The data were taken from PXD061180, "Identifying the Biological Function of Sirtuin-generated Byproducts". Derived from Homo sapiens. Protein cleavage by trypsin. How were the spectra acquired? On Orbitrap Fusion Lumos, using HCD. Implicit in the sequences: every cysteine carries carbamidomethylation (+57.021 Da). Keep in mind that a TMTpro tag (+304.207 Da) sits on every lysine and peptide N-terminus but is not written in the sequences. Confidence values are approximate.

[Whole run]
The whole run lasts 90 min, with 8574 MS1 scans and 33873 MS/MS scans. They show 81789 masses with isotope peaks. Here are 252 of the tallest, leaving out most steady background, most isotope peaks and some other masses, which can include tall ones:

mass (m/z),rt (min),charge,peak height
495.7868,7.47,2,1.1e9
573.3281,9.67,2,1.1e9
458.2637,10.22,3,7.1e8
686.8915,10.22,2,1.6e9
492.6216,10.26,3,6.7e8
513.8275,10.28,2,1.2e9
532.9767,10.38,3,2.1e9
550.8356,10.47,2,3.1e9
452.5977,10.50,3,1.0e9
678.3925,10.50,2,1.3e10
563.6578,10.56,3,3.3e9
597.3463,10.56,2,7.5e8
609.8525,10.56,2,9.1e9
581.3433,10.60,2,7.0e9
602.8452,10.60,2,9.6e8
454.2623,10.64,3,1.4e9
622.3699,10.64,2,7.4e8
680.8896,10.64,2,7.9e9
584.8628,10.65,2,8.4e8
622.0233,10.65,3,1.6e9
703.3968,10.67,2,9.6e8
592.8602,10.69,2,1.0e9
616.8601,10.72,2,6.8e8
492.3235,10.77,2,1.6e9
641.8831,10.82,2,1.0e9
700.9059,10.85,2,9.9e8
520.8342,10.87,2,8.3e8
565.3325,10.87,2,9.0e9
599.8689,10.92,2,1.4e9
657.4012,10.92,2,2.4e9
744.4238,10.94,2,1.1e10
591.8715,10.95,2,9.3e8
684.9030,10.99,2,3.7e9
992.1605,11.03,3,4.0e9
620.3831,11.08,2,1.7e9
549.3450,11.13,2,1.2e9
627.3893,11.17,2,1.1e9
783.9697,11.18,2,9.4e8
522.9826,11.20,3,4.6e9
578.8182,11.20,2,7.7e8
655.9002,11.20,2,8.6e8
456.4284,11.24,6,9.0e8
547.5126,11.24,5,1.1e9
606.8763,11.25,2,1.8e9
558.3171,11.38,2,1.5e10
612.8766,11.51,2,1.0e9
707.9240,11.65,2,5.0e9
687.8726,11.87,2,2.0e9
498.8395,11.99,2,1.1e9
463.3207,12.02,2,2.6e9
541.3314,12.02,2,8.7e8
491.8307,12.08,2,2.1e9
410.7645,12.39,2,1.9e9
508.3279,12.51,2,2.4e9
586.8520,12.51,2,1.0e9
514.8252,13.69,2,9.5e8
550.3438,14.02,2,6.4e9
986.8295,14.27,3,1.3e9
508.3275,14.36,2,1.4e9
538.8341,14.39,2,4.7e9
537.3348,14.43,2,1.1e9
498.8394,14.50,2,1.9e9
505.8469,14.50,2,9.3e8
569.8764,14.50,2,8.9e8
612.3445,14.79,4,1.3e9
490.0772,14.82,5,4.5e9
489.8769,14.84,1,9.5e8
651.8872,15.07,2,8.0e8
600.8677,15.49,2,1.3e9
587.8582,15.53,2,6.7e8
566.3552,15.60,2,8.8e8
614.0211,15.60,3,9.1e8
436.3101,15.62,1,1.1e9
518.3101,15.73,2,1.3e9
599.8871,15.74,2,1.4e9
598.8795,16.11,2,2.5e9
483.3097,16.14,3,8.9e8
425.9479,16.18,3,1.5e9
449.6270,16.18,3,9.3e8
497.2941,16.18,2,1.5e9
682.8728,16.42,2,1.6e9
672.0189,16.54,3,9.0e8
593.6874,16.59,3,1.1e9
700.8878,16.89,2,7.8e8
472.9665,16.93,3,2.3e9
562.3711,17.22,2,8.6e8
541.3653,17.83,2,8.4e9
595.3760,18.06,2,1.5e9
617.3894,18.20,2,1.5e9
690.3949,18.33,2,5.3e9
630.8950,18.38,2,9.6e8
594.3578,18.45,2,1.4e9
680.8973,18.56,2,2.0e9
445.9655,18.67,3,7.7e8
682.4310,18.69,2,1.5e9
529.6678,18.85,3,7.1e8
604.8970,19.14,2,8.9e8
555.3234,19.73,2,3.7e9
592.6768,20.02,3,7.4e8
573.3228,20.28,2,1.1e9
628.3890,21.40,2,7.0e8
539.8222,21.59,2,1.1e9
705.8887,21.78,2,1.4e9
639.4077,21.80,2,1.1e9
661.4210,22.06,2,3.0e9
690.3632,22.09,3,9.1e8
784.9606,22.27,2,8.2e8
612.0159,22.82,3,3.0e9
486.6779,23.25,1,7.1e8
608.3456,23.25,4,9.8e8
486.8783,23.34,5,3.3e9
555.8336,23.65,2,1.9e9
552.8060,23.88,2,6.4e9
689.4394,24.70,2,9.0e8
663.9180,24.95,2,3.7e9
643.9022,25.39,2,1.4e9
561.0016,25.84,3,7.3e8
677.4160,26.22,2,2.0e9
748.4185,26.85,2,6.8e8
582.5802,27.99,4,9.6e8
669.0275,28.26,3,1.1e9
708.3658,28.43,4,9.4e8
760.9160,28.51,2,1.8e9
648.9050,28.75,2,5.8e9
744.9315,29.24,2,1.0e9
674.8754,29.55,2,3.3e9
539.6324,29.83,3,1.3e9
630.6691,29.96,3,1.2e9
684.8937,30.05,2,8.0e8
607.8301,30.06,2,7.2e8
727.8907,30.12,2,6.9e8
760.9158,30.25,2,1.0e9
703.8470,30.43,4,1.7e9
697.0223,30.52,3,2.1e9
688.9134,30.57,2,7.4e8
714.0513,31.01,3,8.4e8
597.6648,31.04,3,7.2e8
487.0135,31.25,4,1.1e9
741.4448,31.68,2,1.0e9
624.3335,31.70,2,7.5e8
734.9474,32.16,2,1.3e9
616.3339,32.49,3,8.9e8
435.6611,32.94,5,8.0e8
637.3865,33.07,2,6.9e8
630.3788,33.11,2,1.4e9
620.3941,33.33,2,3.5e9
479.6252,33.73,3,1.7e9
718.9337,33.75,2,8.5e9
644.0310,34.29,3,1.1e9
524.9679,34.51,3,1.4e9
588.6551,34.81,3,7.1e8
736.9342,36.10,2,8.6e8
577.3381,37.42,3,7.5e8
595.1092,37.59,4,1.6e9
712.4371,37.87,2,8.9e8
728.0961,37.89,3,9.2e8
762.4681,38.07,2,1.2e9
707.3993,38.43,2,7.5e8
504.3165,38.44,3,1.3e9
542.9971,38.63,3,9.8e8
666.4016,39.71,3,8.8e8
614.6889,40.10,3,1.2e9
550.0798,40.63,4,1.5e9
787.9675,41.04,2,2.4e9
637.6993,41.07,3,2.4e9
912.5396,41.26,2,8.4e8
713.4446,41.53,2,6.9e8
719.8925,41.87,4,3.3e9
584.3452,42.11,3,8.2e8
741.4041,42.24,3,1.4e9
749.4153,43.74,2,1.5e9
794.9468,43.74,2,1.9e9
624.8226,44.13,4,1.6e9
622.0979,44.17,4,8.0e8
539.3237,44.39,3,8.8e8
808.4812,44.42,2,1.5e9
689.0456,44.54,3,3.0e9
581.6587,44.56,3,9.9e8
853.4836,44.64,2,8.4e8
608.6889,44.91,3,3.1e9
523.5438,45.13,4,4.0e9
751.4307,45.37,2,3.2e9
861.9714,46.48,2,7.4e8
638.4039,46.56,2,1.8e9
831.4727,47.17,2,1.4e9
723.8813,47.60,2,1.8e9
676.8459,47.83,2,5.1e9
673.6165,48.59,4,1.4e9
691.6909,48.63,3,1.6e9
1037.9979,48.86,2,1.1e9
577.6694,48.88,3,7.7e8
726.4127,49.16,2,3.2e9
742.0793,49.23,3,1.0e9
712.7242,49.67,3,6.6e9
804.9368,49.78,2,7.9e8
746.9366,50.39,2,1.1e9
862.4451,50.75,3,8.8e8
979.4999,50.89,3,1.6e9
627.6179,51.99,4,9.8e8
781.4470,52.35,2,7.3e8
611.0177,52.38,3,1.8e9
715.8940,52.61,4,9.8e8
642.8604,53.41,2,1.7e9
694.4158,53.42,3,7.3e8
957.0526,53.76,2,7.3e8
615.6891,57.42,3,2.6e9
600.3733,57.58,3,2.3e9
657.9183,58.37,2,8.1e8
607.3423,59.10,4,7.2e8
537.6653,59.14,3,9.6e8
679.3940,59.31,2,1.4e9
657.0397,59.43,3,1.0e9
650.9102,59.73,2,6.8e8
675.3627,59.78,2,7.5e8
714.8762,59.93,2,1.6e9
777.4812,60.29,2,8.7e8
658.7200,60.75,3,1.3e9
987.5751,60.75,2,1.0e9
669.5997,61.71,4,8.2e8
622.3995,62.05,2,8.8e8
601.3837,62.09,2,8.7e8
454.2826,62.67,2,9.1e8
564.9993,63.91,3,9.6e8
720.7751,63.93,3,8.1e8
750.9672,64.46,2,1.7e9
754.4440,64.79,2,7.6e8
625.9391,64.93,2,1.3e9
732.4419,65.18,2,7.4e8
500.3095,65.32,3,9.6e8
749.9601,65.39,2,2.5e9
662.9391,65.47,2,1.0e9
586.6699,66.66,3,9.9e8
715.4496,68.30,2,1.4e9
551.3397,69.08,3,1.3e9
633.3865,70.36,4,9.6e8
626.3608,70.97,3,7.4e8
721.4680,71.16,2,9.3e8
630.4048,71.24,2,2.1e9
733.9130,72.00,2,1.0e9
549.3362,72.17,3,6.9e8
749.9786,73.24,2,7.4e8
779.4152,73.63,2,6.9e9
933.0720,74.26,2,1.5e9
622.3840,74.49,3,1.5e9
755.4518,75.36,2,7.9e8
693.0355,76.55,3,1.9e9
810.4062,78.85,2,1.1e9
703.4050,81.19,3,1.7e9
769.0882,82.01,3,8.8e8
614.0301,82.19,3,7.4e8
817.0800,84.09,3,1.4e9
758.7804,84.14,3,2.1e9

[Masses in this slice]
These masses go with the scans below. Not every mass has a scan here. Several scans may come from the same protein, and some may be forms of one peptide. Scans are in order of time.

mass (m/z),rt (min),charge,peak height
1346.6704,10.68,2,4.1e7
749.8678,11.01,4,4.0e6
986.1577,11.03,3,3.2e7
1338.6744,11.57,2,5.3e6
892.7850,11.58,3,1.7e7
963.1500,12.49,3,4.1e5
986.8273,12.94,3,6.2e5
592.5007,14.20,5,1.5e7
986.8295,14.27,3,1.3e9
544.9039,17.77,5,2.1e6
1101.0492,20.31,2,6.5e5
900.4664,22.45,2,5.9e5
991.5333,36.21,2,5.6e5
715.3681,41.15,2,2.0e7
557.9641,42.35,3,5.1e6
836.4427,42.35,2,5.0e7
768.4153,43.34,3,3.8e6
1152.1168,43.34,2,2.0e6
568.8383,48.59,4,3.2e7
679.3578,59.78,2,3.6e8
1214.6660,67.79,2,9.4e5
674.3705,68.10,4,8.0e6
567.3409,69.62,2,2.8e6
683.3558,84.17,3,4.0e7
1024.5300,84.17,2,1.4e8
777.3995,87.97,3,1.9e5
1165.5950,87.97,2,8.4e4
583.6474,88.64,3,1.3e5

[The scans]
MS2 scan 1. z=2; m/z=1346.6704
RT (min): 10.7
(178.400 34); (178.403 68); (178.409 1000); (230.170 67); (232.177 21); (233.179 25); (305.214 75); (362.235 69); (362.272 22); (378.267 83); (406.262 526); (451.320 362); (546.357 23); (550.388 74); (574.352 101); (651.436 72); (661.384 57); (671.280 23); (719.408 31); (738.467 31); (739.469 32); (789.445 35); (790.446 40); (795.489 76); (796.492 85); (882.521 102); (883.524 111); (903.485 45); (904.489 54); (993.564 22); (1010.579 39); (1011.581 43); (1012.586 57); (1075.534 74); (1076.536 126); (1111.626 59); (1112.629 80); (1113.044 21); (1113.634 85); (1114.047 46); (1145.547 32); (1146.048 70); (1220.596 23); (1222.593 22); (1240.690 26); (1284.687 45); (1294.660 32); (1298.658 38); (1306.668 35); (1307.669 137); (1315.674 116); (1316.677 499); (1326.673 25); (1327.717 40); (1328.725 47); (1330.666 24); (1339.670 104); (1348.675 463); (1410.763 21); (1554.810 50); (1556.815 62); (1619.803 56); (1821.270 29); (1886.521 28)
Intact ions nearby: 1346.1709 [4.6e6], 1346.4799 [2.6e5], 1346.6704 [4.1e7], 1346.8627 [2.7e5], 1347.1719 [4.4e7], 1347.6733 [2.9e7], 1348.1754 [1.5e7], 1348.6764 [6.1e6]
Labelled peaks:
406.26: b1
451.32: y1
883.52: y6 isotope
882.52: y6
574.35: b3
1113.63: y8 2nd isotope
378.27: a1
1112.63: y8 isotope
795.49: y5
305.21: tag ion
550.39: y2
1075.53: b9
651.44: y3
1111.63: y8
661.38: b4
903.49: b7
1011.58: y7 isotope
1010.58: y7
789.45: b6
738.47: y4
546.36: a3
Best hit: TPASGANGDGSM[Oxidation]SQTQSGSTVK (secure)
Source protein: Protease 1 (P15636, Achromobacter lyticus), a common contaminant

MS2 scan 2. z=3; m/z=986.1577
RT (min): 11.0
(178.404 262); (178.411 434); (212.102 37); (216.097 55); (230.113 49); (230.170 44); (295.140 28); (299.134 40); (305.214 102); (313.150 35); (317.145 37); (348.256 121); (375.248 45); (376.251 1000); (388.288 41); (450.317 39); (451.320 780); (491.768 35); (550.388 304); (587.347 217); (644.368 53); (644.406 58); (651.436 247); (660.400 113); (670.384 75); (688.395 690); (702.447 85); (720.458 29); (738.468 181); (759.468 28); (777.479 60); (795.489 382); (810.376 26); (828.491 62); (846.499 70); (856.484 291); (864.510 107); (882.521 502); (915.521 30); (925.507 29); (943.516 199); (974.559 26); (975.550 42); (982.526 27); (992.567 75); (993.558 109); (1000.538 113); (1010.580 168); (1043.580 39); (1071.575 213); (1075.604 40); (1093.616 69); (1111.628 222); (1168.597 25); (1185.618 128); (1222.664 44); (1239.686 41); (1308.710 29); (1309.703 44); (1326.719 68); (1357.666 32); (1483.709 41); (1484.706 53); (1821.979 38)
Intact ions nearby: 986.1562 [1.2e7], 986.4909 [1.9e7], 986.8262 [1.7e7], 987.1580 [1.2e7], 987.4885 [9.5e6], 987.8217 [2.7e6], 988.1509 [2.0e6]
Labelled peaks: no ion series assigned
Best hit: unknown

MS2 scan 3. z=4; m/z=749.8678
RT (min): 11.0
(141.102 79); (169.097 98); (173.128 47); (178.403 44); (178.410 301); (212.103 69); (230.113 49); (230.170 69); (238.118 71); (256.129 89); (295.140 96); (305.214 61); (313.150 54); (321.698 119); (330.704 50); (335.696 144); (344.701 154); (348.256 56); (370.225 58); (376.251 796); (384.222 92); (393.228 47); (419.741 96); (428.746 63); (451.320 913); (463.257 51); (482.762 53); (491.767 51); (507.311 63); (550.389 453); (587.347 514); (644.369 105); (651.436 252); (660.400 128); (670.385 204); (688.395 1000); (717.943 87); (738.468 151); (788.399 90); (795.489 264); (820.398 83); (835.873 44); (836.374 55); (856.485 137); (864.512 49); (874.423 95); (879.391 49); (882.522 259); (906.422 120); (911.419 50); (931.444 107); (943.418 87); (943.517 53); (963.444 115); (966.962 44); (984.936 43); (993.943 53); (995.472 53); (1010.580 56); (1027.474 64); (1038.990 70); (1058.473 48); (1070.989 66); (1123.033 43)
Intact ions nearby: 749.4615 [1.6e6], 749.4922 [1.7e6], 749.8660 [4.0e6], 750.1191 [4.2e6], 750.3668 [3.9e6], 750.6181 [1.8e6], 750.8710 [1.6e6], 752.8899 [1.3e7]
Relative to scan 1, the neutral mass is about 304.12 Da heavier. Shared peaks include that scan's y1, y2, y3, y4, y5, y6 and y7.
Labelled peaks:
688.40: b4
451.32: y1
376.25: b1
587.35: b3
550.39: y2
795.49: y5
882.52: y6
651.44: y3
670.39: b4-H2O
738.47: y4
856.49: b6
660.40: a4
906.42: y15++
963.44: y16++
931.44: y16-CH4SO++
169.10: internal PA
295.14: internal PNT-H2O
874.42: y15-CH4SO++
256.13: internal PAS
141.10: internal PA-CO
238.12: internal PAS-H2O
1038.99: y19-CH4SO++
212.10: internal PN
1070.99: y19++
1027.47: y18++
305.21: tag ion
348.26: a1
1010.58: y7
313.15: internal PNT
943.52: b7
995.47: y18-CH4SO++
230.11: internal QT
864.51: y6-H2O
Best hit: APNTPASGANGDGSM[Oxidation]SQTQSGSTVK plus a sodium ion in place of a proton (+21.982 Da), site not determined (probable)
Source protein: Protease 1 (P15636, Achromobacter lyticus), a common contaminant

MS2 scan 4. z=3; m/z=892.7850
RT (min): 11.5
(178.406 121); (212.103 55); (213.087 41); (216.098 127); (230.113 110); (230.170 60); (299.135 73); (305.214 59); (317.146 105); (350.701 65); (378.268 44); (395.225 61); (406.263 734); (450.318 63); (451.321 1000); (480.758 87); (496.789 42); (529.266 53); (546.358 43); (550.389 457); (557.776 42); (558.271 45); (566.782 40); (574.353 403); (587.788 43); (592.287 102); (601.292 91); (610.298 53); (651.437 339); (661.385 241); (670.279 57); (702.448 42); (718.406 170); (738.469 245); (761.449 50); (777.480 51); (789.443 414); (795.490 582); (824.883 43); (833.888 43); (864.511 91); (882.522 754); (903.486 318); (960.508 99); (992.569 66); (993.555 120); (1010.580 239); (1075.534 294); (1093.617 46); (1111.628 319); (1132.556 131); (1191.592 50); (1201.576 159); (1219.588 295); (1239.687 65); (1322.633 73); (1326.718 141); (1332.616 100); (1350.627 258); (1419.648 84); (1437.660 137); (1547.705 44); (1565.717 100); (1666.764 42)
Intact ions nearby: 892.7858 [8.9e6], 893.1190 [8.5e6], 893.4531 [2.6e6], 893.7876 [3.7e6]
Against scan 1, the neutral mass is about 15.99 Da lighter. Recurring here: scan 1's y1, y2, y3, y4, y5, y6, y7 and y8.
Labelled peaks:
451.32: y1
882.52: y6
406.26: b1
795.49: y5
550.39: y2
789.44: b6
574.35: b3
651.44: y3
1111.63: y8
903.49: b7
1219.59: b11
1075.53: b9
1350.63: b12
738.47: y4
661.39: b4
1010.58: y7
718.41: b5
1201.58: b11-H2O
1326.72: y10
1437.66: b13
1132.56: b10
216.10: internal SQ
993.56: y7-NH3
230.11: internal QT
317.15: internal SQT
1565.72: b14
1332.62: b12-H2O
960.51: b8
864.51: y6-H2O
1419.65: b13-H2O
1322.63: a12
299.14: internal SQT-H2O
992.57: y7-H2O
1239.69: y9
305.21: tag ion
212.10: internal QT-H2O
777.48: y5-H2O
761.45: a6
1191.59: a11
1093.62: y8-H2O
378.27: a1
1547.71: b14-H2O
546.36: a3
496.79: y7-H2O++
1666.76: b15
Best hit: TPASGANGDGSMSQTQSGSTVK (secure)
Source protein: Protease 1 (P15636, Achromobacter lyticus), a common contaminant

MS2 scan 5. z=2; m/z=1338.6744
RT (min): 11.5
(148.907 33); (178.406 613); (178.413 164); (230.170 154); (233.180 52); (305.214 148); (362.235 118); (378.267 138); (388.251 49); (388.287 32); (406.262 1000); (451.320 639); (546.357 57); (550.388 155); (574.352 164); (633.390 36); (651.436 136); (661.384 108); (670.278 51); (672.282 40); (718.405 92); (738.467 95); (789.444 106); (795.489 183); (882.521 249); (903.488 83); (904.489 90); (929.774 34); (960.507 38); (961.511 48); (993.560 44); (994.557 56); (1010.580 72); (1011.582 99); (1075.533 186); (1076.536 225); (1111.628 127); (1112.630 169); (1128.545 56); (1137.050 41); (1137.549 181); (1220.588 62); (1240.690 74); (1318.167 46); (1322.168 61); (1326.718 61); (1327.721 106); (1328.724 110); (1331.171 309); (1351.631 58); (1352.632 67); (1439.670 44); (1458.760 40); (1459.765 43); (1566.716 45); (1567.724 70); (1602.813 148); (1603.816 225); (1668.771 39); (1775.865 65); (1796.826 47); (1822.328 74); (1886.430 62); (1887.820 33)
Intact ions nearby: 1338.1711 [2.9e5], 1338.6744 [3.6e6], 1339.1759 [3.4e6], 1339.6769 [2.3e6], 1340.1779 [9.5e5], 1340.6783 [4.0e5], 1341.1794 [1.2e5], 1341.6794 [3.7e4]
Same neutral mass as scan 4, at another charge and at about the same time. The peaks in common include that scan's y2, y3, y4, y5, y6, y7, y8 and y10.
Labelled peaks:
406.26: b1
451.32: y1
882.52: y6
1076.54: b9 isotope
1075.53: b9
795.49: y5
1112.63: y8 isotope
574.35: b3
550.39: y2
305.21: tag ion
378.27: a1
651.44: y3
1111.63: y8
661.38: b4
789.44: b6
738.47: y4
718.41: b5
904.49: b7 isotope
903.49: b7
1010.58: y7
1326.72: y10
546.36: a3
993.56: y7-NH3
960.51: b8
633.39: a4
Best hit: TPASGANGDGSMSQTQSGSTVK (secure)
Source protein: Protease 1 (P15636, Achromobacter lyticus), a common contaminant

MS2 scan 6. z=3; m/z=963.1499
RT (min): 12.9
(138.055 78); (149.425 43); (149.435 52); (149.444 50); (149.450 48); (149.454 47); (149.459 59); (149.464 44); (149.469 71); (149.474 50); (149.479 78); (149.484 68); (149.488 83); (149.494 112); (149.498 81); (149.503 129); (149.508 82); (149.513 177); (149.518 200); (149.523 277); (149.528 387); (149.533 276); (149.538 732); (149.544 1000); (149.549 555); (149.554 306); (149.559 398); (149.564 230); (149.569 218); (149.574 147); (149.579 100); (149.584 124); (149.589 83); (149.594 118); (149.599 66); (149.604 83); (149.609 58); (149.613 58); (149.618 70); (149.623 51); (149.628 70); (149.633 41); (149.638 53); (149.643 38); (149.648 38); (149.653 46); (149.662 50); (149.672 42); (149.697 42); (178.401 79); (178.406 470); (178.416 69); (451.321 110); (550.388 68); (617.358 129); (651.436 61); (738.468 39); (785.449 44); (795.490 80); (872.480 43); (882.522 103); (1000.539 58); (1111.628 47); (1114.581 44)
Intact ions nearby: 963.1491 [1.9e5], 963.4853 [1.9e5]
Relative to scan 5, the neutral mass is about 211.09 Da heavier. Recurring here: that scan's y1, y2, y3, y4, y5, y6 and y8. Shifted by that mass: that scan's b1 to 617.36 (b3 here), b3 to 785.45 (b5 here), b4 to 872.48 (b6 here), b6 to 1000.54 (b8 here), b7 to 1114.58 (b9 here).
Labelled peaks:
617.36: b3
451.32: y1
882.52: y6
795.49: y5
550.39: y2
651.44: y3
1000.54: b8
1111.63: y8
785.45: b5
1114.58: b9
872.48: b6
738.47: y4
Best hit: PNTPASGANGDGSMSQTQSGSTVK (probable)
Source protein: Protease 1 (P15636, Achromobacter lyticus), a common contaminant

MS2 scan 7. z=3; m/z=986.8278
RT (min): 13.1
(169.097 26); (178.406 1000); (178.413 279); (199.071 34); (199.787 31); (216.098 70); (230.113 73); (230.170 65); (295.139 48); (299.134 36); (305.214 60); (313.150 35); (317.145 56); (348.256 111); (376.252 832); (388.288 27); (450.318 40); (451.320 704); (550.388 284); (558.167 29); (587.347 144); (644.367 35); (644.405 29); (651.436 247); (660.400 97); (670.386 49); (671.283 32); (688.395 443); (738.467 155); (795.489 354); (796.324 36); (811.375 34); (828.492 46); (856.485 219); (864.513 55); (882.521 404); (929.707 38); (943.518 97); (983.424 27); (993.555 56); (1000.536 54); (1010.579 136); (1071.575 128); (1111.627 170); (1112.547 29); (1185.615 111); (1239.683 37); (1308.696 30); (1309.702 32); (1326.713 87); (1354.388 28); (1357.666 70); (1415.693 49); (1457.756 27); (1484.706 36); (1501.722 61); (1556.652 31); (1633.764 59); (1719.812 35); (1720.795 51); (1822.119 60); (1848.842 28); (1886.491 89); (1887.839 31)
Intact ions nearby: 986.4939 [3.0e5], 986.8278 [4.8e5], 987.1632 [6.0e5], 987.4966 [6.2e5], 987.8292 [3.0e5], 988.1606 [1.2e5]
Against scan 6, the neutral mass is about 71.03 Da heavier. Recurring here: that scan's y1, y2, y3, y4, y5, y6 and y8. Shifted by that mass: scan 6's b3 to 688.40 (b4 here), b5 to 856.49 (b6 here), b6 to 943.52 (b7 here), b8 to 1071.58 (b9 here), b9 to 1185.62 (b10 here).
Labelled peaks:
376.25: b1
451.32: y1
688.40: b4
882.52: y6
795.49: y5
550.39: y2
651.44: y3
856.49: b6
1111.63: y8
738.47: y4
587.35: b3
1010.58: y7
1071.58: b9
1185.62: b10
348.26: a1
943.52: b7
660.40: a4
1326.71: y10
230.11: internal QT
1357.67: b12
216.10: internal NT
1501.72: b14
305.21: tag ion
993.56: y7-NH3
317.15: internal SQT
864.51: y6-H2O
1000.54: b8
670.39: b4-H2O
295.14: internal PNT-H2O
828.49: a6
1239.68: y9
299.13: internal SQT-H2O
1484.71: b14-NH3
313.15: internal PNT
1309.70: y10-NH3
1308.70: y10-H2O
1457.76: y11
169.10: internal PA
Best hit: APNTPASGANGDGSMSQTQSGSTVK (secure)
Source protein: Protease 1 (P15636, Achromobacter lyticus), a common contaminant

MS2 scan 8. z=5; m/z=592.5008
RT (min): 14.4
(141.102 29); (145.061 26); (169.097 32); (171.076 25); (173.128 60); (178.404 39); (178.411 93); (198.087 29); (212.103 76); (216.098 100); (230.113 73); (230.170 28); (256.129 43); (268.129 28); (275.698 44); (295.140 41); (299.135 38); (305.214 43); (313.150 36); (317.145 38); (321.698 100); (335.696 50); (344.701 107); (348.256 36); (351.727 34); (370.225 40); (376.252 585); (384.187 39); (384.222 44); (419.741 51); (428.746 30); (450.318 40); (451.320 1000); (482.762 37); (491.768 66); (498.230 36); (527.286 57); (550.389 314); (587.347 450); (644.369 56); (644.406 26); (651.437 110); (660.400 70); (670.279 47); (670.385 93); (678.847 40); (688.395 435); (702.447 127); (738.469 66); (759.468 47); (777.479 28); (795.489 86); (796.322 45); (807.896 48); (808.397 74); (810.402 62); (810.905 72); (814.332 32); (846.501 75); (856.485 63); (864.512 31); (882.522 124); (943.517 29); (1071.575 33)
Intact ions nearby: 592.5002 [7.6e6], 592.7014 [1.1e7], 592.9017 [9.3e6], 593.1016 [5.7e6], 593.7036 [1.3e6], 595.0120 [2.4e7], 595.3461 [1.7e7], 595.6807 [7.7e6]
Same neutral mass as scan 7, at another charge. Recurring here: that scan's b7, b9, y1, y2, y3, y4, y5 and y6.
Labelled peaks:
451.32: y1
376.25: b1
587.35: b3
688.40: b4
550.39: y2
882.52: y6
651.44: y3
216.10: internal NT
670.39: b4-H2O
795.49: y5
212.10: internal PN
230.11: internal QT
660.40: a4
738.47: y4
856.49: b6
275.70: y2++
305.21: tag ion
256.13: internal PAS
295.14: internal PNT-H2O
384.19: internal NTPA
299.14: internal SQT-H2O
317.15: internal SQT
348.26: a1
313.15: internal PNT
498.23: internal PASGAN
1071.58: b9
169.10: internal PA
864.51: y6-H2O
141.10: internal PA-CO
943.52: b7
198.09: internal NT-H2O
777.48: y5-H2O
145.06: internal SG
Best hit: APNTPASGANGDGSMSQTQSGSTVK (secure)
Source protein: Protease 1 (P15636, Achromobacter lyticus), a common contaminant

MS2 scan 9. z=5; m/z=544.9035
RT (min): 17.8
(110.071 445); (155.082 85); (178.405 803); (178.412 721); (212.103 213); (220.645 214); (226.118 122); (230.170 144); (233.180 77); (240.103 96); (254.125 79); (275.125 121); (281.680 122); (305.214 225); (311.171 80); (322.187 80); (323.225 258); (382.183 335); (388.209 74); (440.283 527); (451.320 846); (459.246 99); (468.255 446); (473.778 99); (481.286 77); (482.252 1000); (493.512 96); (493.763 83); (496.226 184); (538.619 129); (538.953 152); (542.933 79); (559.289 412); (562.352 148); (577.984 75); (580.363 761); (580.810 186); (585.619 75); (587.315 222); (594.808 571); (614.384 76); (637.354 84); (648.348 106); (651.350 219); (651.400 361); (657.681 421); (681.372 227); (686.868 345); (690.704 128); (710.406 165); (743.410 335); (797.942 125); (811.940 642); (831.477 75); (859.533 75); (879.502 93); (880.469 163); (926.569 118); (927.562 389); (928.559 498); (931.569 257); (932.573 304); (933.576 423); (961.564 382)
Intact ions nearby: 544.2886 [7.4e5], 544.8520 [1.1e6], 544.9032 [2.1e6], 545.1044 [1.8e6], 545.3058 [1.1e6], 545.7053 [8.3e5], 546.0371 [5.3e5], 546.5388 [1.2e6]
Labelled peaks:
482.25: b5++
451.32: y1
580.36: y2
811.94: b12++
594.81: b8++
110.07: imm. H
657.68: b15+++
559.29: b7++
961.56: y6
651.40: y3
686.87: b10++
743.41: b11++
305.21: tag ion
587.32: b13+++
651.35: b9++
212.10: internal PN
710.41: y10++
880.47: b13++
562.35: y2-H2O
690.70: b16+++
226.12: internal PGA
281.68: y2-H2O++
275.13: internal HH
459.25: internal AIHH
879.50: y14++
155.08: internal PG
322.19: internal AIH
311.17: internal PNV
481.29: y6++
388.21: internal IHH
Best hit: RD[Dehydrated]QNYPGAIAIHHPNVAEK (probable)
Source protein: Protease 1 (P15636, Achromobacter lyticus), a common contaminant

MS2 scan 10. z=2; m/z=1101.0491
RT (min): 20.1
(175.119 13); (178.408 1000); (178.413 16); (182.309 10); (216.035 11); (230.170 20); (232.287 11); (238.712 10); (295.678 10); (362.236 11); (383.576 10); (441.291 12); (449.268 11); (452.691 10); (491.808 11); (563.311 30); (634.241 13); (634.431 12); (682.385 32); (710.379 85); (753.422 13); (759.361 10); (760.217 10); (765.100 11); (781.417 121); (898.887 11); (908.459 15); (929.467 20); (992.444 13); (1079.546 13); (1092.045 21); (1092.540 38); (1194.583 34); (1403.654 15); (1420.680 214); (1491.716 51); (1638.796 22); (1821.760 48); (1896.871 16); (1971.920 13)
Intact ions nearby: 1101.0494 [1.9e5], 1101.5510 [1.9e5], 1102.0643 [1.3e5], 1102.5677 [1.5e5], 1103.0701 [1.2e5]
Labelled peaks:
1420.68: y13
781.42: b5
710.38: b4
1491.72: y14
1092.54: parent-NH3++
1194.58: y11
682.39: a4
563.31: b3
1638.80: y15
1092.05: parent-H2O++
908.46: y8
1403.65: y13-NH3
753.42: a5
175.12: y1
449.27: b2
362.24: b1
Best hit: GSNFAPETGQTAGQFQTR (probable)
Source protein: Aryl hydrocarbon receptor nuclear translocator (ARNT, P27540)

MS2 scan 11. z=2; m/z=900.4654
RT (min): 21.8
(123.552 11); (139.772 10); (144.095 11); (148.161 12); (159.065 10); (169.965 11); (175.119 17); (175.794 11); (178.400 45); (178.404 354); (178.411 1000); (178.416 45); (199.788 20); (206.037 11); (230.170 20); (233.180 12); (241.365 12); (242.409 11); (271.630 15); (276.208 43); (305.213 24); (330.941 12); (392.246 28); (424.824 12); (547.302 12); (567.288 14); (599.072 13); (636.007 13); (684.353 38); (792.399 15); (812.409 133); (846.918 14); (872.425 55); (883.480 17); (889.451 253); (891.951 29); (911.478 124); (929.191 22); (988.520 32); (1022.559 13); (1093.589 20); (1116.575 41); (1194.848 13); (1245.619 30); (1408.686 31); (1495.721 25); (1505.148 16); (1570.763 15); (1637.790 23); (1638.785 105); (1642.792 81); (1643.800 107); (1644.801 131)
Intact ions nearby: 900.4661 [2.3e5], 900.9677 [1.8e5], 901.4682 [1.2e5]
Labelled peaks:
889.45: y8
812.41: b4
911.48: b5
872.43: y8-NH3
1116.58: y10
684.35: b3
988.52: y9
1408.69: y12
1245.62: y11
891.95: parent-NH3++
392.25: b1
305.21: tag ion
883.48: a5
175.12: y1
792.40: y7
567.29: y5
Best hit: SYEQVPPQGFTSR (secure)
Source protein: Tight junction protein 1 (TJP1, Q07157)

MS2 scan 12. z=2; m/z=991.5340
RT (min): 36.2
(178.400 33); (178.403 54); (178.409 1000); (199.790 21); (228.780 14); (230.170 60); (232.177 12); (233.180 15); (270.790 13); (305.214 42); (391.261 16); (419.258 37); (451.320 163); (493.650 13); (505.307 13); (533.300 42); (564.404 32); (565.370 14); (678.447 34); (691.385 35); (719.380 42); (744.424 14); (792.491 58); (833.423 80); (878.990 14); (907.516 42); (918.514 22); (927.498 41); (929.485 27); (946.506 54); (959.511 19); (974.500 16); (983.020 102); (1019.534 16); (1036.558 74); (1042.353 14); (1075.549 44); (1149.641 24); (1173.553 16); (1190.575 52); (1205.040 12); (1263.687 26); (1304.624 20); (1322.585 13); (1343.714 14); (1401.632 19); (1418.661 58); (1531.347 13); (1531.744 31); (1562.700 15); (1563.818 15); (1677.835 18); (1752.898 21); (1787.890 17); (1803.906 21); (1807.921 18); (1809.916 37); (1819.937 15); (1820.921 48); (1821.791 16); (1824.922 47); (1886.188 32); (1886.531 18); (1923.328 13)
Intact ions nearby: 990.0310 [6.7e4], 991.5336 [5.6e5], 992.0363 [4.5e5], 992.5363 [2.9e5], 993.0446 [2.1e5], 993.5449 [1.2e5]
Labelled peaks:
451.32: y1
983.02: parent-NH3++
833.42: b4
1036.56: y6
1418.66: b9
792.49: y4
946.51: b5
1190.58: b7
1075.55: b6
719.38: b3
533.30: b2
305.21: tag ion
907.52: y5
419.26: b1
691.39: a3
678.45: y3
564.40: y2
1531.74: b10
929.49: b5-NH3
1263.69: y8
1149.64: y7
918.51: a5
1304.62: b8
1401.63: b9-NH3
1173.55: b7-NH3
391.26: a1
1019.53: y6-NH3
1563.82: y10
505.31: a2
Best hit: NNWNIEDNNIK (secure)
Source protein: Copper-transporting ATPase 1 (ATP7A, Q04656)

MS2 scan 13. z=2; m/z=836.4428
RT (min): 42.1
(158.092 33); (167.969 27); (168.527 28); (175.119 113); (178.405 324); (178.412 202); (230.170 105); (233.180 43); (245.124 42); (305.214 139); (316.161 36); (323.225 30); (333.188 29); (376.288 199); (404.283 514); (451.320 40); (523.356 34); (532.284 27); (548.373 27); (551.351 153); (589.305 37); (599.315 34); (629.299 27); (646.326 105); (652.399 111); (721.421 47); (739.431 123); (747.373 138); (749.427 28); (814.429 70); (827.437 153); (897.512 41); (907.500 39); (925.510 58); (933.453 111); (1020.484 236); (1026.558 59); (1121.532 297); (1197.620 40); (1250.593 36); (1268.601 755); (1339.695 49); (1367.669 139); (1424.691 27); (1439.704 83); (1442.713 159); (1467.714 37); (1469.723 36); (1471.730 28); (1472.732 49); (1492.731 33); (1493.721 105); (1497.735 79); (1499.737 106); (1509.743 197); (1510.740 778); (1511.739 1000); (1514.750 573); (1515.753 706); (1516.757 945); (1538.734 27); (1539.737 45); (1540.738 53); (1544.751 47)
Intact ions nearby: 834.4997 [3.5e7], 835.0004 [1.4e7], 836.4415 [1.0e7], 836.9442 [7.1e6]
Labelled peaks:
1268.60: y13
404.28: b1
1121.53: y12
1020.48: y11
376.29: a1
827.44: parent-H2O++
551.35: b2
305.21: tag ion
747.37: y9
739.43: b4
175.12: y1
933.45: y10
652.40: b3
646.33: y8
1026.56: b6
925.51: b5
1339.70: b11
721.42: b4-H2O
245.12: y2-NH3
897.51: a5
1197.62: b9
907.50: b5-H2O
589.31: y7
1250.59: y13-H2O
316.16: y3-NH3
523.36: a2
158.09: y1-NH3
333.19: y3
532.28: y6
629.30: y8-NH3
Best hit: VFTSWTGGGAAASR (secure)
Source protein: Protease 1 (P15636, Achromobacter lyticus), a common contaminant

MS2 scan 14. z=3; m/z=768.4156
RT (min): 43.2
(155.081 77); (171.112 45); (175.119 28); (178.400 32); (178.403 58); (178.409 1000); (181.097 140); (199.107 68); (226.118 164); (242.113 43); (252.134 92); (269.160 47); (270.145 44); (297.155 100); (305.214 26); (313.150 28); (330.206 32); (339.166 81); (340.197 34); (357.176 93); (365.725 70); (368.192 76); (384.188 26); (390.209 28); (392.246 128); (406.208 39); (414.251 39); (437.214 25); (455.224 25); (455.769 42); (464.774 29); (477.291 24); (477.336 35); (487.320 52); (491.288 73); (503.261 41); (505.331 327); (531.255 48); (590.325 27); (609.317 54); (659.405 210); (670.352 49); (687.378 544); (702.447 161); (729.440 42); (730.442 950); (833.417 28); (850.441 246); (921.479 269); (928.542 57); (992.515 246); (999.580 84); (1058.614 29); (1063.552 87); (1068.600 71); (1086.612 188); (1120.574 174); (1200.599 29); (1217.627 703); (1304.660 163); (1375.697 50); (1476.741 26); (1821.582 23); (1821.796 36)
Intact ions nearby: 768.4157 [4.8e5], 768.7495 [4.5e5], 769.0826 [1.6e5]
Labelled peaks:
730.44: b5
1217.63: y12
687.38: y6
505.33: b2
921.48: y8
850.44: y7
992.52: y9
659.41: b4
1086.61: b9
1120.57: y11
226.12: internal PGA
1304.66: y13
702.45: a5
181.10: internal PT-H2O
392.25: b1
297.16: internal PGAA
357.18: internal PTAS
252.13: internal APT-H2O
1063.55: y10
999.58: b8
155.08: internal PG
368.19: internal PGAAA
1068.60: b9-H2O
199.11: internal PT
928.54: b7
609.32: y12++
487.32: b2-H2O
1375.70: y14
670.35: y6-NH3
531.26: internal PGAAAY
171.11: internal PT-CO
270.15: internal APT
242.11: internal SPG
477.34: a2
1058.61: a9
1200.60: y12-NH3
313.15: internal ASPG
390.21: y3
175.12: y1
833.42: y7-NH3
590.33: y5
1476.74: y15
305.21: tag ion
Best hit: SLPGAPTASPGAAAYPSLTNR (secure)
Source protein: Aryl hydrocarbon receptor nuclear translocator (ARNT, P27540)

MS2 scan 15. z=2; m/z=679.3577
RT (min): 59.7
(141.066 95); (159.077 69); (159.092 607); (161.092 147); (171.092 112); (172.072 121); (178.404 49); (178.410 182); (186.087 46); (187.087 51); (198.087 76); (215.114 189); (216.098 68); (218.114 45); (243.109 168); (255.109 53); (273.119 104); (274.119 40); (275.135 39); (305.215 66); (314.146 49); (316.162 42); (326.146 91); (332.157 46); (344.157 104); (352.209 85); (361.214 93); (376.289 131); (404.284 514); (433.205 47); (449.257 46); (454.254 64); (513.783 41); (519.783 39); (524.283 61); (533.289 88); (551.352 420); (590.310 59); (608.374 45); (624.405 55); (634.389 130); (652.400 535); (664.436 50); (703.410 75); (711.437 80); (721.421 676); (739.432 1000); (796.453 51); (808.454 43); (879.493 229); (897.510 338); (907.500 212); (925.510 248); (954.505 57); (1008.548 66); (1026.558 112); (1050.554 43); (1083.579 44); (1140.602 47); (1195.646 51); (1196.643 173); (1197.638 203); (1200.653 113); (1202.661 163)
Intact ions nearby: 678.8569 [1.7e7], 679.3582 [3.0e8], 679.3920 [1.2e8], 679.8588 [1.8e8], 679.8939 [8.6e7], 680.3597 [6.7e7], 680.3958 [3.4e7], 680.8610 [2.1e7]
Against scan 13, the neutral mass is about 314.17 Da lighter. Shared peaks include scan 13's b1, b2, b3, b4, b5 and b6. Shifted by that mass: that scan's y6 to 218.11 (y3 here), y7 to 275.14 (y4 here), y8 to 332.16 (y5 here), y9 to 433.21 (y6 here).
Labelled peaks:
739.43: b4
721.42: b4-H2O
159.09: imm. W
652.40: b3
404.28: b1
551.35: b2
925.51: b5
907.50: b5-H2O
243.11: internal GGGA
161.09: y2
376.29: a1
634.39: b3-H2O
172.07: internal GGG
1026.56: b6
273.12: internal TGGG
141.07: internal TG-H2O
711.44: a4
198.09: internal TGG-H2O
159.08: internal TG
216.10: internal TGG
1008.55: b6-H2O
305.22: tag ion
624.41: a3
433.21: y6
1140.60: b8
186.09: internal GGA
332.16: y5
218.11: y3
1083.58: b7
274.12: internal SW
275.14: y4
Best hit: VFTSWTGGGAA (secure)
Source protein: Protease 1 (P15636, Achromobacter lyticus), a common contaminant

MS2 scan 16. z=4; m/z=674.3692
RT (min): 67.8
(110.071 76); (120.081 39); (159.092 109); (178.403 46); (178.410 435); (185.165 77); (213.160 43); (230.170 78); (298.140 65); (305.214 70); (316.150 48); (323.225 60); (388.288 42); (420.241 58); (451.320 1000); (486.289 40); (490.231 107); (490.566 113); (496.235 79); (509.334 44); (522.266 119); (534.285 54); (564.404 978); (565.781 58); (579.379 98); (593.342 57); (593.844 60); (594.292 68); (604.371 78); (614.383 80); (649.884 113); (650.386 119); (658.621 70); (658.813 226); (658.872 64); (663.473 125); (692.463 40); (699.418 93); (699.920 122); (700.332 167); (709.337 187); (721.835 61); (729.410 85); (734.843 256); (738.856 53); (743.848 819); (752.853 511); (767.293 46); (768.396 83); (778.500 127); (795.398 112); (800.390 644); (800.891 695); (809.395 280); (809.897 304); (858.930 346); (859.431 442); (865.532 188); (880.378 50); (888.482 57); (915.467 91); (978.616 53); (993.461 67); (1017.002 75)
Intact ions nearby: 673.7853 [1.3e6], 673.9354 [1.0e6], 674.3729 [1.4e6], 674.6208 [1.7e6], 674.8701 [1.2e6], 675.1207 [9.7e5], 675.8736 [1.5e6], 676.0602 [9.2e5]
Labelled peaks:
451.32: y1
564.40: y2
743.85: b11-H2O++
800.89: b12-H2O++ isotope
800.39: b12-H2O++
752.85: b11++
859.43: b13++ isotope
858.93: b13++
809.90: b12++ isotope
809.40: b12++
658.81: b9++
865.53: y5
709.34: b10++
700.33: b10-H2O++
778.50: y4
663.47: y3
522.27: b6++
915.47: b5
768.40: b4
185.17: internal IV-CO
110.07: imm. H
305.21: tag ion
594.29: b8++
298.14: internal ISD-H2O
420.24: b1
565.78: b7++
534.29: b2
978.62: y6
316.15: internal ISD
213.16: internal IV
120.08: imm. F
Best hit: DNPHFQSGETSIVISDVLK (secure)
Source protein: Tight junction protein 1 (TJP1, Q07157)

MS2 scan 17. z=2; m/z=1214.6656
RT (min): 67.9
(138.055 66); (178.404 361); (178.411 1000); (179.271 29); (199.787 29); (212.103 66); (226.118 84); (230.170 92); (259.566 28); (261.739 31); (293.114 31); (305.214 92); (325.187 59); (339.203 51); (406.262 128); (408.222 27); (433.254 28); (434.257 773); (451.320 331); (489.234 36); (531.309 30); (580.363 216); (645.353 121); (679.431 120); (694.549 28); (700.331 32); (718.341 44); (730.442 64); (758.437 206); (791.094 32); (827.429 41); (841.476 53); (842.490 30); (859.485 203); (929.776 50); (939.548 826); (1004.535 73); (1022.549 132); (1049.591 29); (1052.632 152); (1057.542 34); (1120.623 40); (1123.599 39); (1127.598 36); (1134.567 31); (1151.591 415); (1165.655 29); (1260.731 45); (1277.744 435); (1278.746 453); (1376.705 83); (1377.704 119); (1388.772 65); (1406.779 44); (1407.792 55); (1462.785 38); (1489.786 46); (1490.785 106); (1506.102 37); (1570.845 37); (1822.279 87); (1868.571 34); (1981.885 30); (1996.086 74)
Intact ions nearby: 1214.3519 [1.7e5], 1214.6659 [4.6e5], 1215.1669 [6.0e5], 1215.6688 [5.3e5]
Labelled peaks:
939.55: y5
434.26: b1
1278.75: y8 isotope
1277.74: y8
1151.59: b7
451.32: y1
580.36: y2
758.44: b4
859.49: b5
1052.63: y6
1022.55: b6
406.26: a1
645.35: b3
679.43: y3
1377.70: b9 isotope
305.21: tag ion
226.12: internal PQ
1376.71: b9
1004.54: b6-H2O
212.10: internal PN
1388.77: y9-H2O
730.44: a4
325.19: internal PNL
1407.79: y9 isotope
841.48: b5-H2O
339.20: internal PQL
1489.79: b10
718.34: internal PNLTYE
1406.78: y9
1123.60: a7
489.23: internal PYVE
1134.57: b7-NH3
293.11: internal YE
842.49: y4
531.31: b2
Best hit: EPNLTYEPQLPYVEK (secure)
Source protein: Tight junction protein 1 (TJP1, Q07157)

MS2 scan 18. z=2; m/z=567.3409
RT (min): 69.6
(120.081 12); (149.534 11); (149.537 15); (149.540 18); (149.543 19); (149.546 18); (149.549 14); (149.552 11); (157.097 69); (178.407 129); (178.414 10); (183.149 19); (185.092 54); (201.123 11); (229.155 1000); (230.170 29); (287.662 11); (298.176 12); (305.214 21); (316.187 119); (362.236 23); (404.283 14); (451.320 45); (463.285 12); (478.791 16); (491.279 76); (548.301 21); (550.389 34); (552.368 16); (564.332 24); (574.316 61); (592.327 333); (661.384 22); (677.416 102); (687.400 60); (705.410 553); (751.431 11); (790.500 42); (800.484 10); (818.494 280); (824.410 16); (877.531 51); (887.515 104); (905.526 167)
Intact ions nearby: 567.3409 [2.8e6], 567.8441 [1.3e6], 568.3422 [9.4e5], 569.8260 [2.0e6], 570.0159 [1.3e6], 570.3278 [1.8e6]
Labelled peaks:
229.16: y2
705.41: b4
592.33: b3
818.49: b5
905.53: b6
316.19: y3
887.52: b6-H2O
677.42: a4
491.28: b2
157.10: internal SP-CO
574.32: b3-H2O
687.40: b4-H2O
185.09: internal SP
877.53: a6
790.50: a5
564.33: a3
362.24: b1
305.21: tag ion
463.29: a2
298.18: y3-H2O
201.12: internal LS
800.48: b5-H2O
Best hit: GETLLSPL (secure)
Source protein: Tight junction protein 1 (TJP1, Q07157)

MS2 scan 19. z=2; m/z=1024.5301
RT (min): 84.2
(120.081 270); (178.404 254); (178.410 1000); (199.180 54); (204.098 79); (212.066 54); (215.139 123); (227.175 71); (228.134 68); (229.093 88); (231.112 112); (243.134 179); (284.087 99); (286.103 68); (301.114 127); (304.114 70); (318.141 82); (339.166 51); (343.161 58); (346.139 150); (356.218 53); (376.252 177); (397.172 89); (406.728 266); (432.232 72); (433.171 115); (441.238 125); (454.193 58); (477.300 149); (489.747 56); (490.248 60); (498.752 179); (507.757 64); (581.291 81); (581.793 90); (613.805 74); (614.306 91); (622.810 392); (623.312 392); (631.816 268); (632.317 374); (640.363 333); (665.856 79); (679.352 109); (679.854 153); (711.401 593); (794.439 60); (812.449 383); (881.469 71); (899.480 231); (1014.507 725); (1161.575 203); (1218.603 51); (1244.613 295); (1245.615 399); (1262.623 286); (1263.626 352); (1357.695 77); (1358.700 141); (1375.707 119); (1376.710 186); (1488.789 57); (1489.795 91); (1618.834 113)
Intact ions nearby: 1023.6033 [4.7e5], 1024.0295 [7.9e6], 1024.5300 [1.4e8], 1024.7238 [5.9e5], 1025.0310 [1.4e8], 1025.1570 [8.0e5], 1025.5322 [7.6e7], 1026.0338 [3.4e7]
Labelled peaks:
1014.51: b7
711.40: b4
1245.62: b9-H2O isotope
812.45: b5
1263.63: b9 isotope
640.36: b3
1244.61: b9-H2O
1262.62: b9
120.08: imm. F
899.48: b6
1161.58: b8
1376.71: b10 isotope
376.25: b1
477.30: b2
301.11: y3-NH3
1375.71: b10
1489.80: b11 isotope
318.14: y3
204.10: y2
1357.70: b10-H2O
881.47: b6-H2O
304.11: internal TSD
286.10: internal TSD-H2O
794.44: b5-H2O
1488.79: b11
356.22: internal LLE
1218.60: y11-H2O
Best hit: ATYATSDFTLLELNNA (secure)
Source protein: Protease 1 (P15636, Achromobacter lyticus), a common contaminant

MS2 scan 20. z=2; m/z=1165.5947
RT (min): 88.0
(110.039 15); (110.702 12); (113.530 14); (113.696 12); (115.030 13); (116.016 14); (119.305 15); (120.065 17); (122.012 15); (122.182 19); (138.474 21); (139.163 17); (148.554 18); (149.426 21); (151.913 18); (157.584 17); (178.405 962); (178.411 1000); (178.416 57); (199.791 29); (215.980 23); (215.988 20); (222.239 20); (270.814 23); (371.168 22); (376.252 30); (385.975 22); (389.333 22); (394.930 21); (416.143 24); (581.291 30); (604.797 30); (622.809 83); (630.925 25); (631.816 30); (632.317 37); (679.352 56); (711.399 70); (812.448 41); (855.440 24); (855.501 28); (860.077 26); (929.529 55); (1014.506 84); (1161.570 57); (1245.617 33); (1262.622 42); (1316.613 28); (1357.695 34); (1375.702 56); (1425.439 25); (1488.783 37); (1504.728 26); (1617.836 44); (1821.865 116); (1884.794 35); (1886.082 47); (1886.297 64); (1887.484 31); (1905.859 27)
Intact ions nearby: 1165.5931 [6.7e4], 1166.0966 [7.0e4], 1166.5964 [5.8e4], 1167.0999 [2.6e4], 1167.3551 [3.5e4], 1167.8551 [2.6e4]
Against scan 19, this peptide measures about 282.13 Da heavier. Shared peaks include that scan's b1, b4, b5, b7, b8, b9, b10 and b11.
Labelled peaks:
1014.51: b7
711.40: b4
1161.57: b8
1375.70: b10
1617.84: b12
1262.62: b9
812.45: b5
1488.78: b11
1357.70: b10-H2O
376.25: b1
Best hit: ATYATSDFTLLELNNAANP (probable)
Source protein: Protease 1 (P15636, Achromobacter lyticus), a common contaminant

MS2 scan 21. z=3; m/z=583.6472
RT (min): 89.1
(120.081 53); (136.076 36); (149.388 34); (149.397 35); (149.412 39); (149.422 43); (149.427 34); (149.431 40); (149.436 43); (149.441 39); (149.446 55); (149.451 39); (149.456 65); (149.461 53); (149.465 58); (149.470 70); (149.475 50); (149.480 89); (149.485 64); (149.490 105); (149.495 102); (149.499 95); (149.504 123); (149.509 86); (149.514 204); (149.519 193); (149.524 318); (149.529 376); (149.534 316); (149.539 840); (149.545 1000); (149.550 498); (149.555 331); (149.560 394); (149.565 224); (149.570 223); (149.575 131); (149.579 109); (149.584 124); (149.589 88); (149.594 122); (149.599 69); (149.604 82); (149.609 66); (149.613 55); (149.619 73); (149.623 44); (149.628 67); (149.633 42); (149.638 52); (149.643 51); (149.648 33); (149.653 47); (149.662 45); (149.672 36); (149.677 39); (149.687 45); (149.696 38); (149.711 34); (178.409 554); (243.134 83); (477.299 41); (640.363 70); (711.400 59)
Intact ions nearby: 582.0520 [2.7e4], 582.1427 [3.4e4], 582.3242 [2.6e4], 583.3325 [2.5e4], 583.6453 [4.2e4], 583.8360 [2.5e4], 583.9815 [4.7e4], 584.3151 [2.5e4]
Labelled peaks: no ion series assigned
Best hit: none found

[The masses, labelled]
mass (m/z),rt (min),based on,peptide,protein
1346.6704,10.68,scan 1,TPASGANGDGSM[Oxidation]SQTQSGSTVK,"Protease 1 (P15636) of Achromobacter lyticus, a contaminant"
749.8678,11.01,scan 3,"APNTPASGANGDGSM[Oxidation]SQTQSGSTVK and a sodium ion in place of a proton (+21.982 Da), position not fixed by the fragments","Protease 1 (P15636) of Achromobacter lyticus, a contaminant"
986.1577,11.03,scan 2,unlabelled,-
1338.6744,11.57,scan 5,TPASGANGDGSMSQTQSGSTVK,"Protease 1 (P15636) of Achromobacter lyticus, a contaminant"
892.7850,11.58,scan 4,TPASGANGDGSMSQTQSGSTVK,"Protease 1 (P15636) of Achromobacter lyticus, a contaminant"
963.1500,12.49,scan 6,PNTPASGANGDGSMSQTQSGSTVK,"Protease 1 (P15636) of Achromobacter lyticus, a contaminant"
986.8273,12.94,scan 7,APNTPASGANGDGSMSQTQSGSTVK,"Protease 1 (P15636) of Achromobacter lyticus, a contaminant"
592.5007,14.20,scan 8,APNTPASGANGDGSMSQTQSGSTVK,"Protease 1 (P15636) of Achromobacter lyticus, a contaminant"
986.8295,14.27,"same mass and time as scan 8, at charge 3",APNTPASGANGDGSMSQTQSGSTVK,"Protease 1 (P15636) of Achromobacter lyticus, a contaminant"
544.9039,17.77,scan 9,RD[Dehydrated]QNYPGAIAIHHPNVAEK,"Protease 1 (P15636) of Achromobacter lyticus, a contaminant"
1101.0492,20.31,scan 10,GSNFAPETGQTAGQFQTR,ARNT
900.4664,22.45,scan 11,SYEQVPPQGFTSR,TJP1
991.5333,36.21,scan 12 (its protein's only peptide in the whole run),NNWNIEDNNIK,ATP7A (rests on one peptide)
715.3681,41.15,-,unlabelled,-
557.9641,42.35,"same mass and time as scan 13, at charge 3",VFTSWTGGGAAASR,"Protease 1 (P15636) of Achromobacter lyticus, a contaminant"
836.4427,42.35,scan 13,VFTSWTGGGAAASR,"Protease 1 (P15636) of Achromobacter lyticus, a contaminant"
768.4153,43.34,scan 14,SLPGAPTASPGAAAYPSLTNR,ARNT
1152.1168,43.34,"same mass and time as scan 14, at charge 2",SLPGAPTASPGAAAYPSLTNR,ARNT
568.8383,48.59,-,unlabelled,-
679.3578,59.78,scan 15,VFTSWTGGGAA,"Protease 1 (P15636) of Achromobacter lyticus, a contaminant"
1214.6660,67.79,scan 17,EPNLTYEPQLPYVEK,TJP1
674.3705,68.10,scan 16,DNPHFQSGETSIVISDVLK,TJP1
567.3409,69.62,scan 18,GETLLSPL,TJP1
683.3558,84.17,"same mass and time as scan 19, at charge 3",ATYATSDFTLLELNNA,"Protease 1 (P15636) of Achromobacter lyticus, a contaminant"
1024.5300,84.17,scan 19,ATYATSDFTLLELNNA,"Protease 1 (P15636) of Achromobacter lyticus, a contaminant"
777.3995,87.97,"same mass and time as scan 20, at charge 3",ATYATSDFTLLELNNAANP,"Protease 1 (P15636) of Achromobacter lyticus, a contaminant"
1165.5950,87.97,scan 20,ATYATSDFTLLELNNAANP,"Protease 1 (P15636) of Achromobacter lyticus, a contaminant"
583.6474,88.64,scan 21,unlabelled,-

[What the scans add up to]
- Scans 1, 3, 4, 5, 6, 7, 8, 9, 13, 15, 19 and 20: 8 peptides of Protease 1 (P15636, Achromobacter lyticus), a common contaminant. These scans cover residues 287-330, 342-360 and 435-448 of its 653 residues.
- Scans 10 and 14: 2 peptides of Aryl hydrocarbon receptor nuclear translocator (ARNT, P27540). These scans cover residues 680-718 of its 789 residues.
- Scans 11, 16, 17 and 18: 4 peptides of Tight junction protein 1 (TJP1, Q07157). These scans cover residues 43-61, 1034-1048, 1198-1210 and 1690-1697 of its 1748 residues.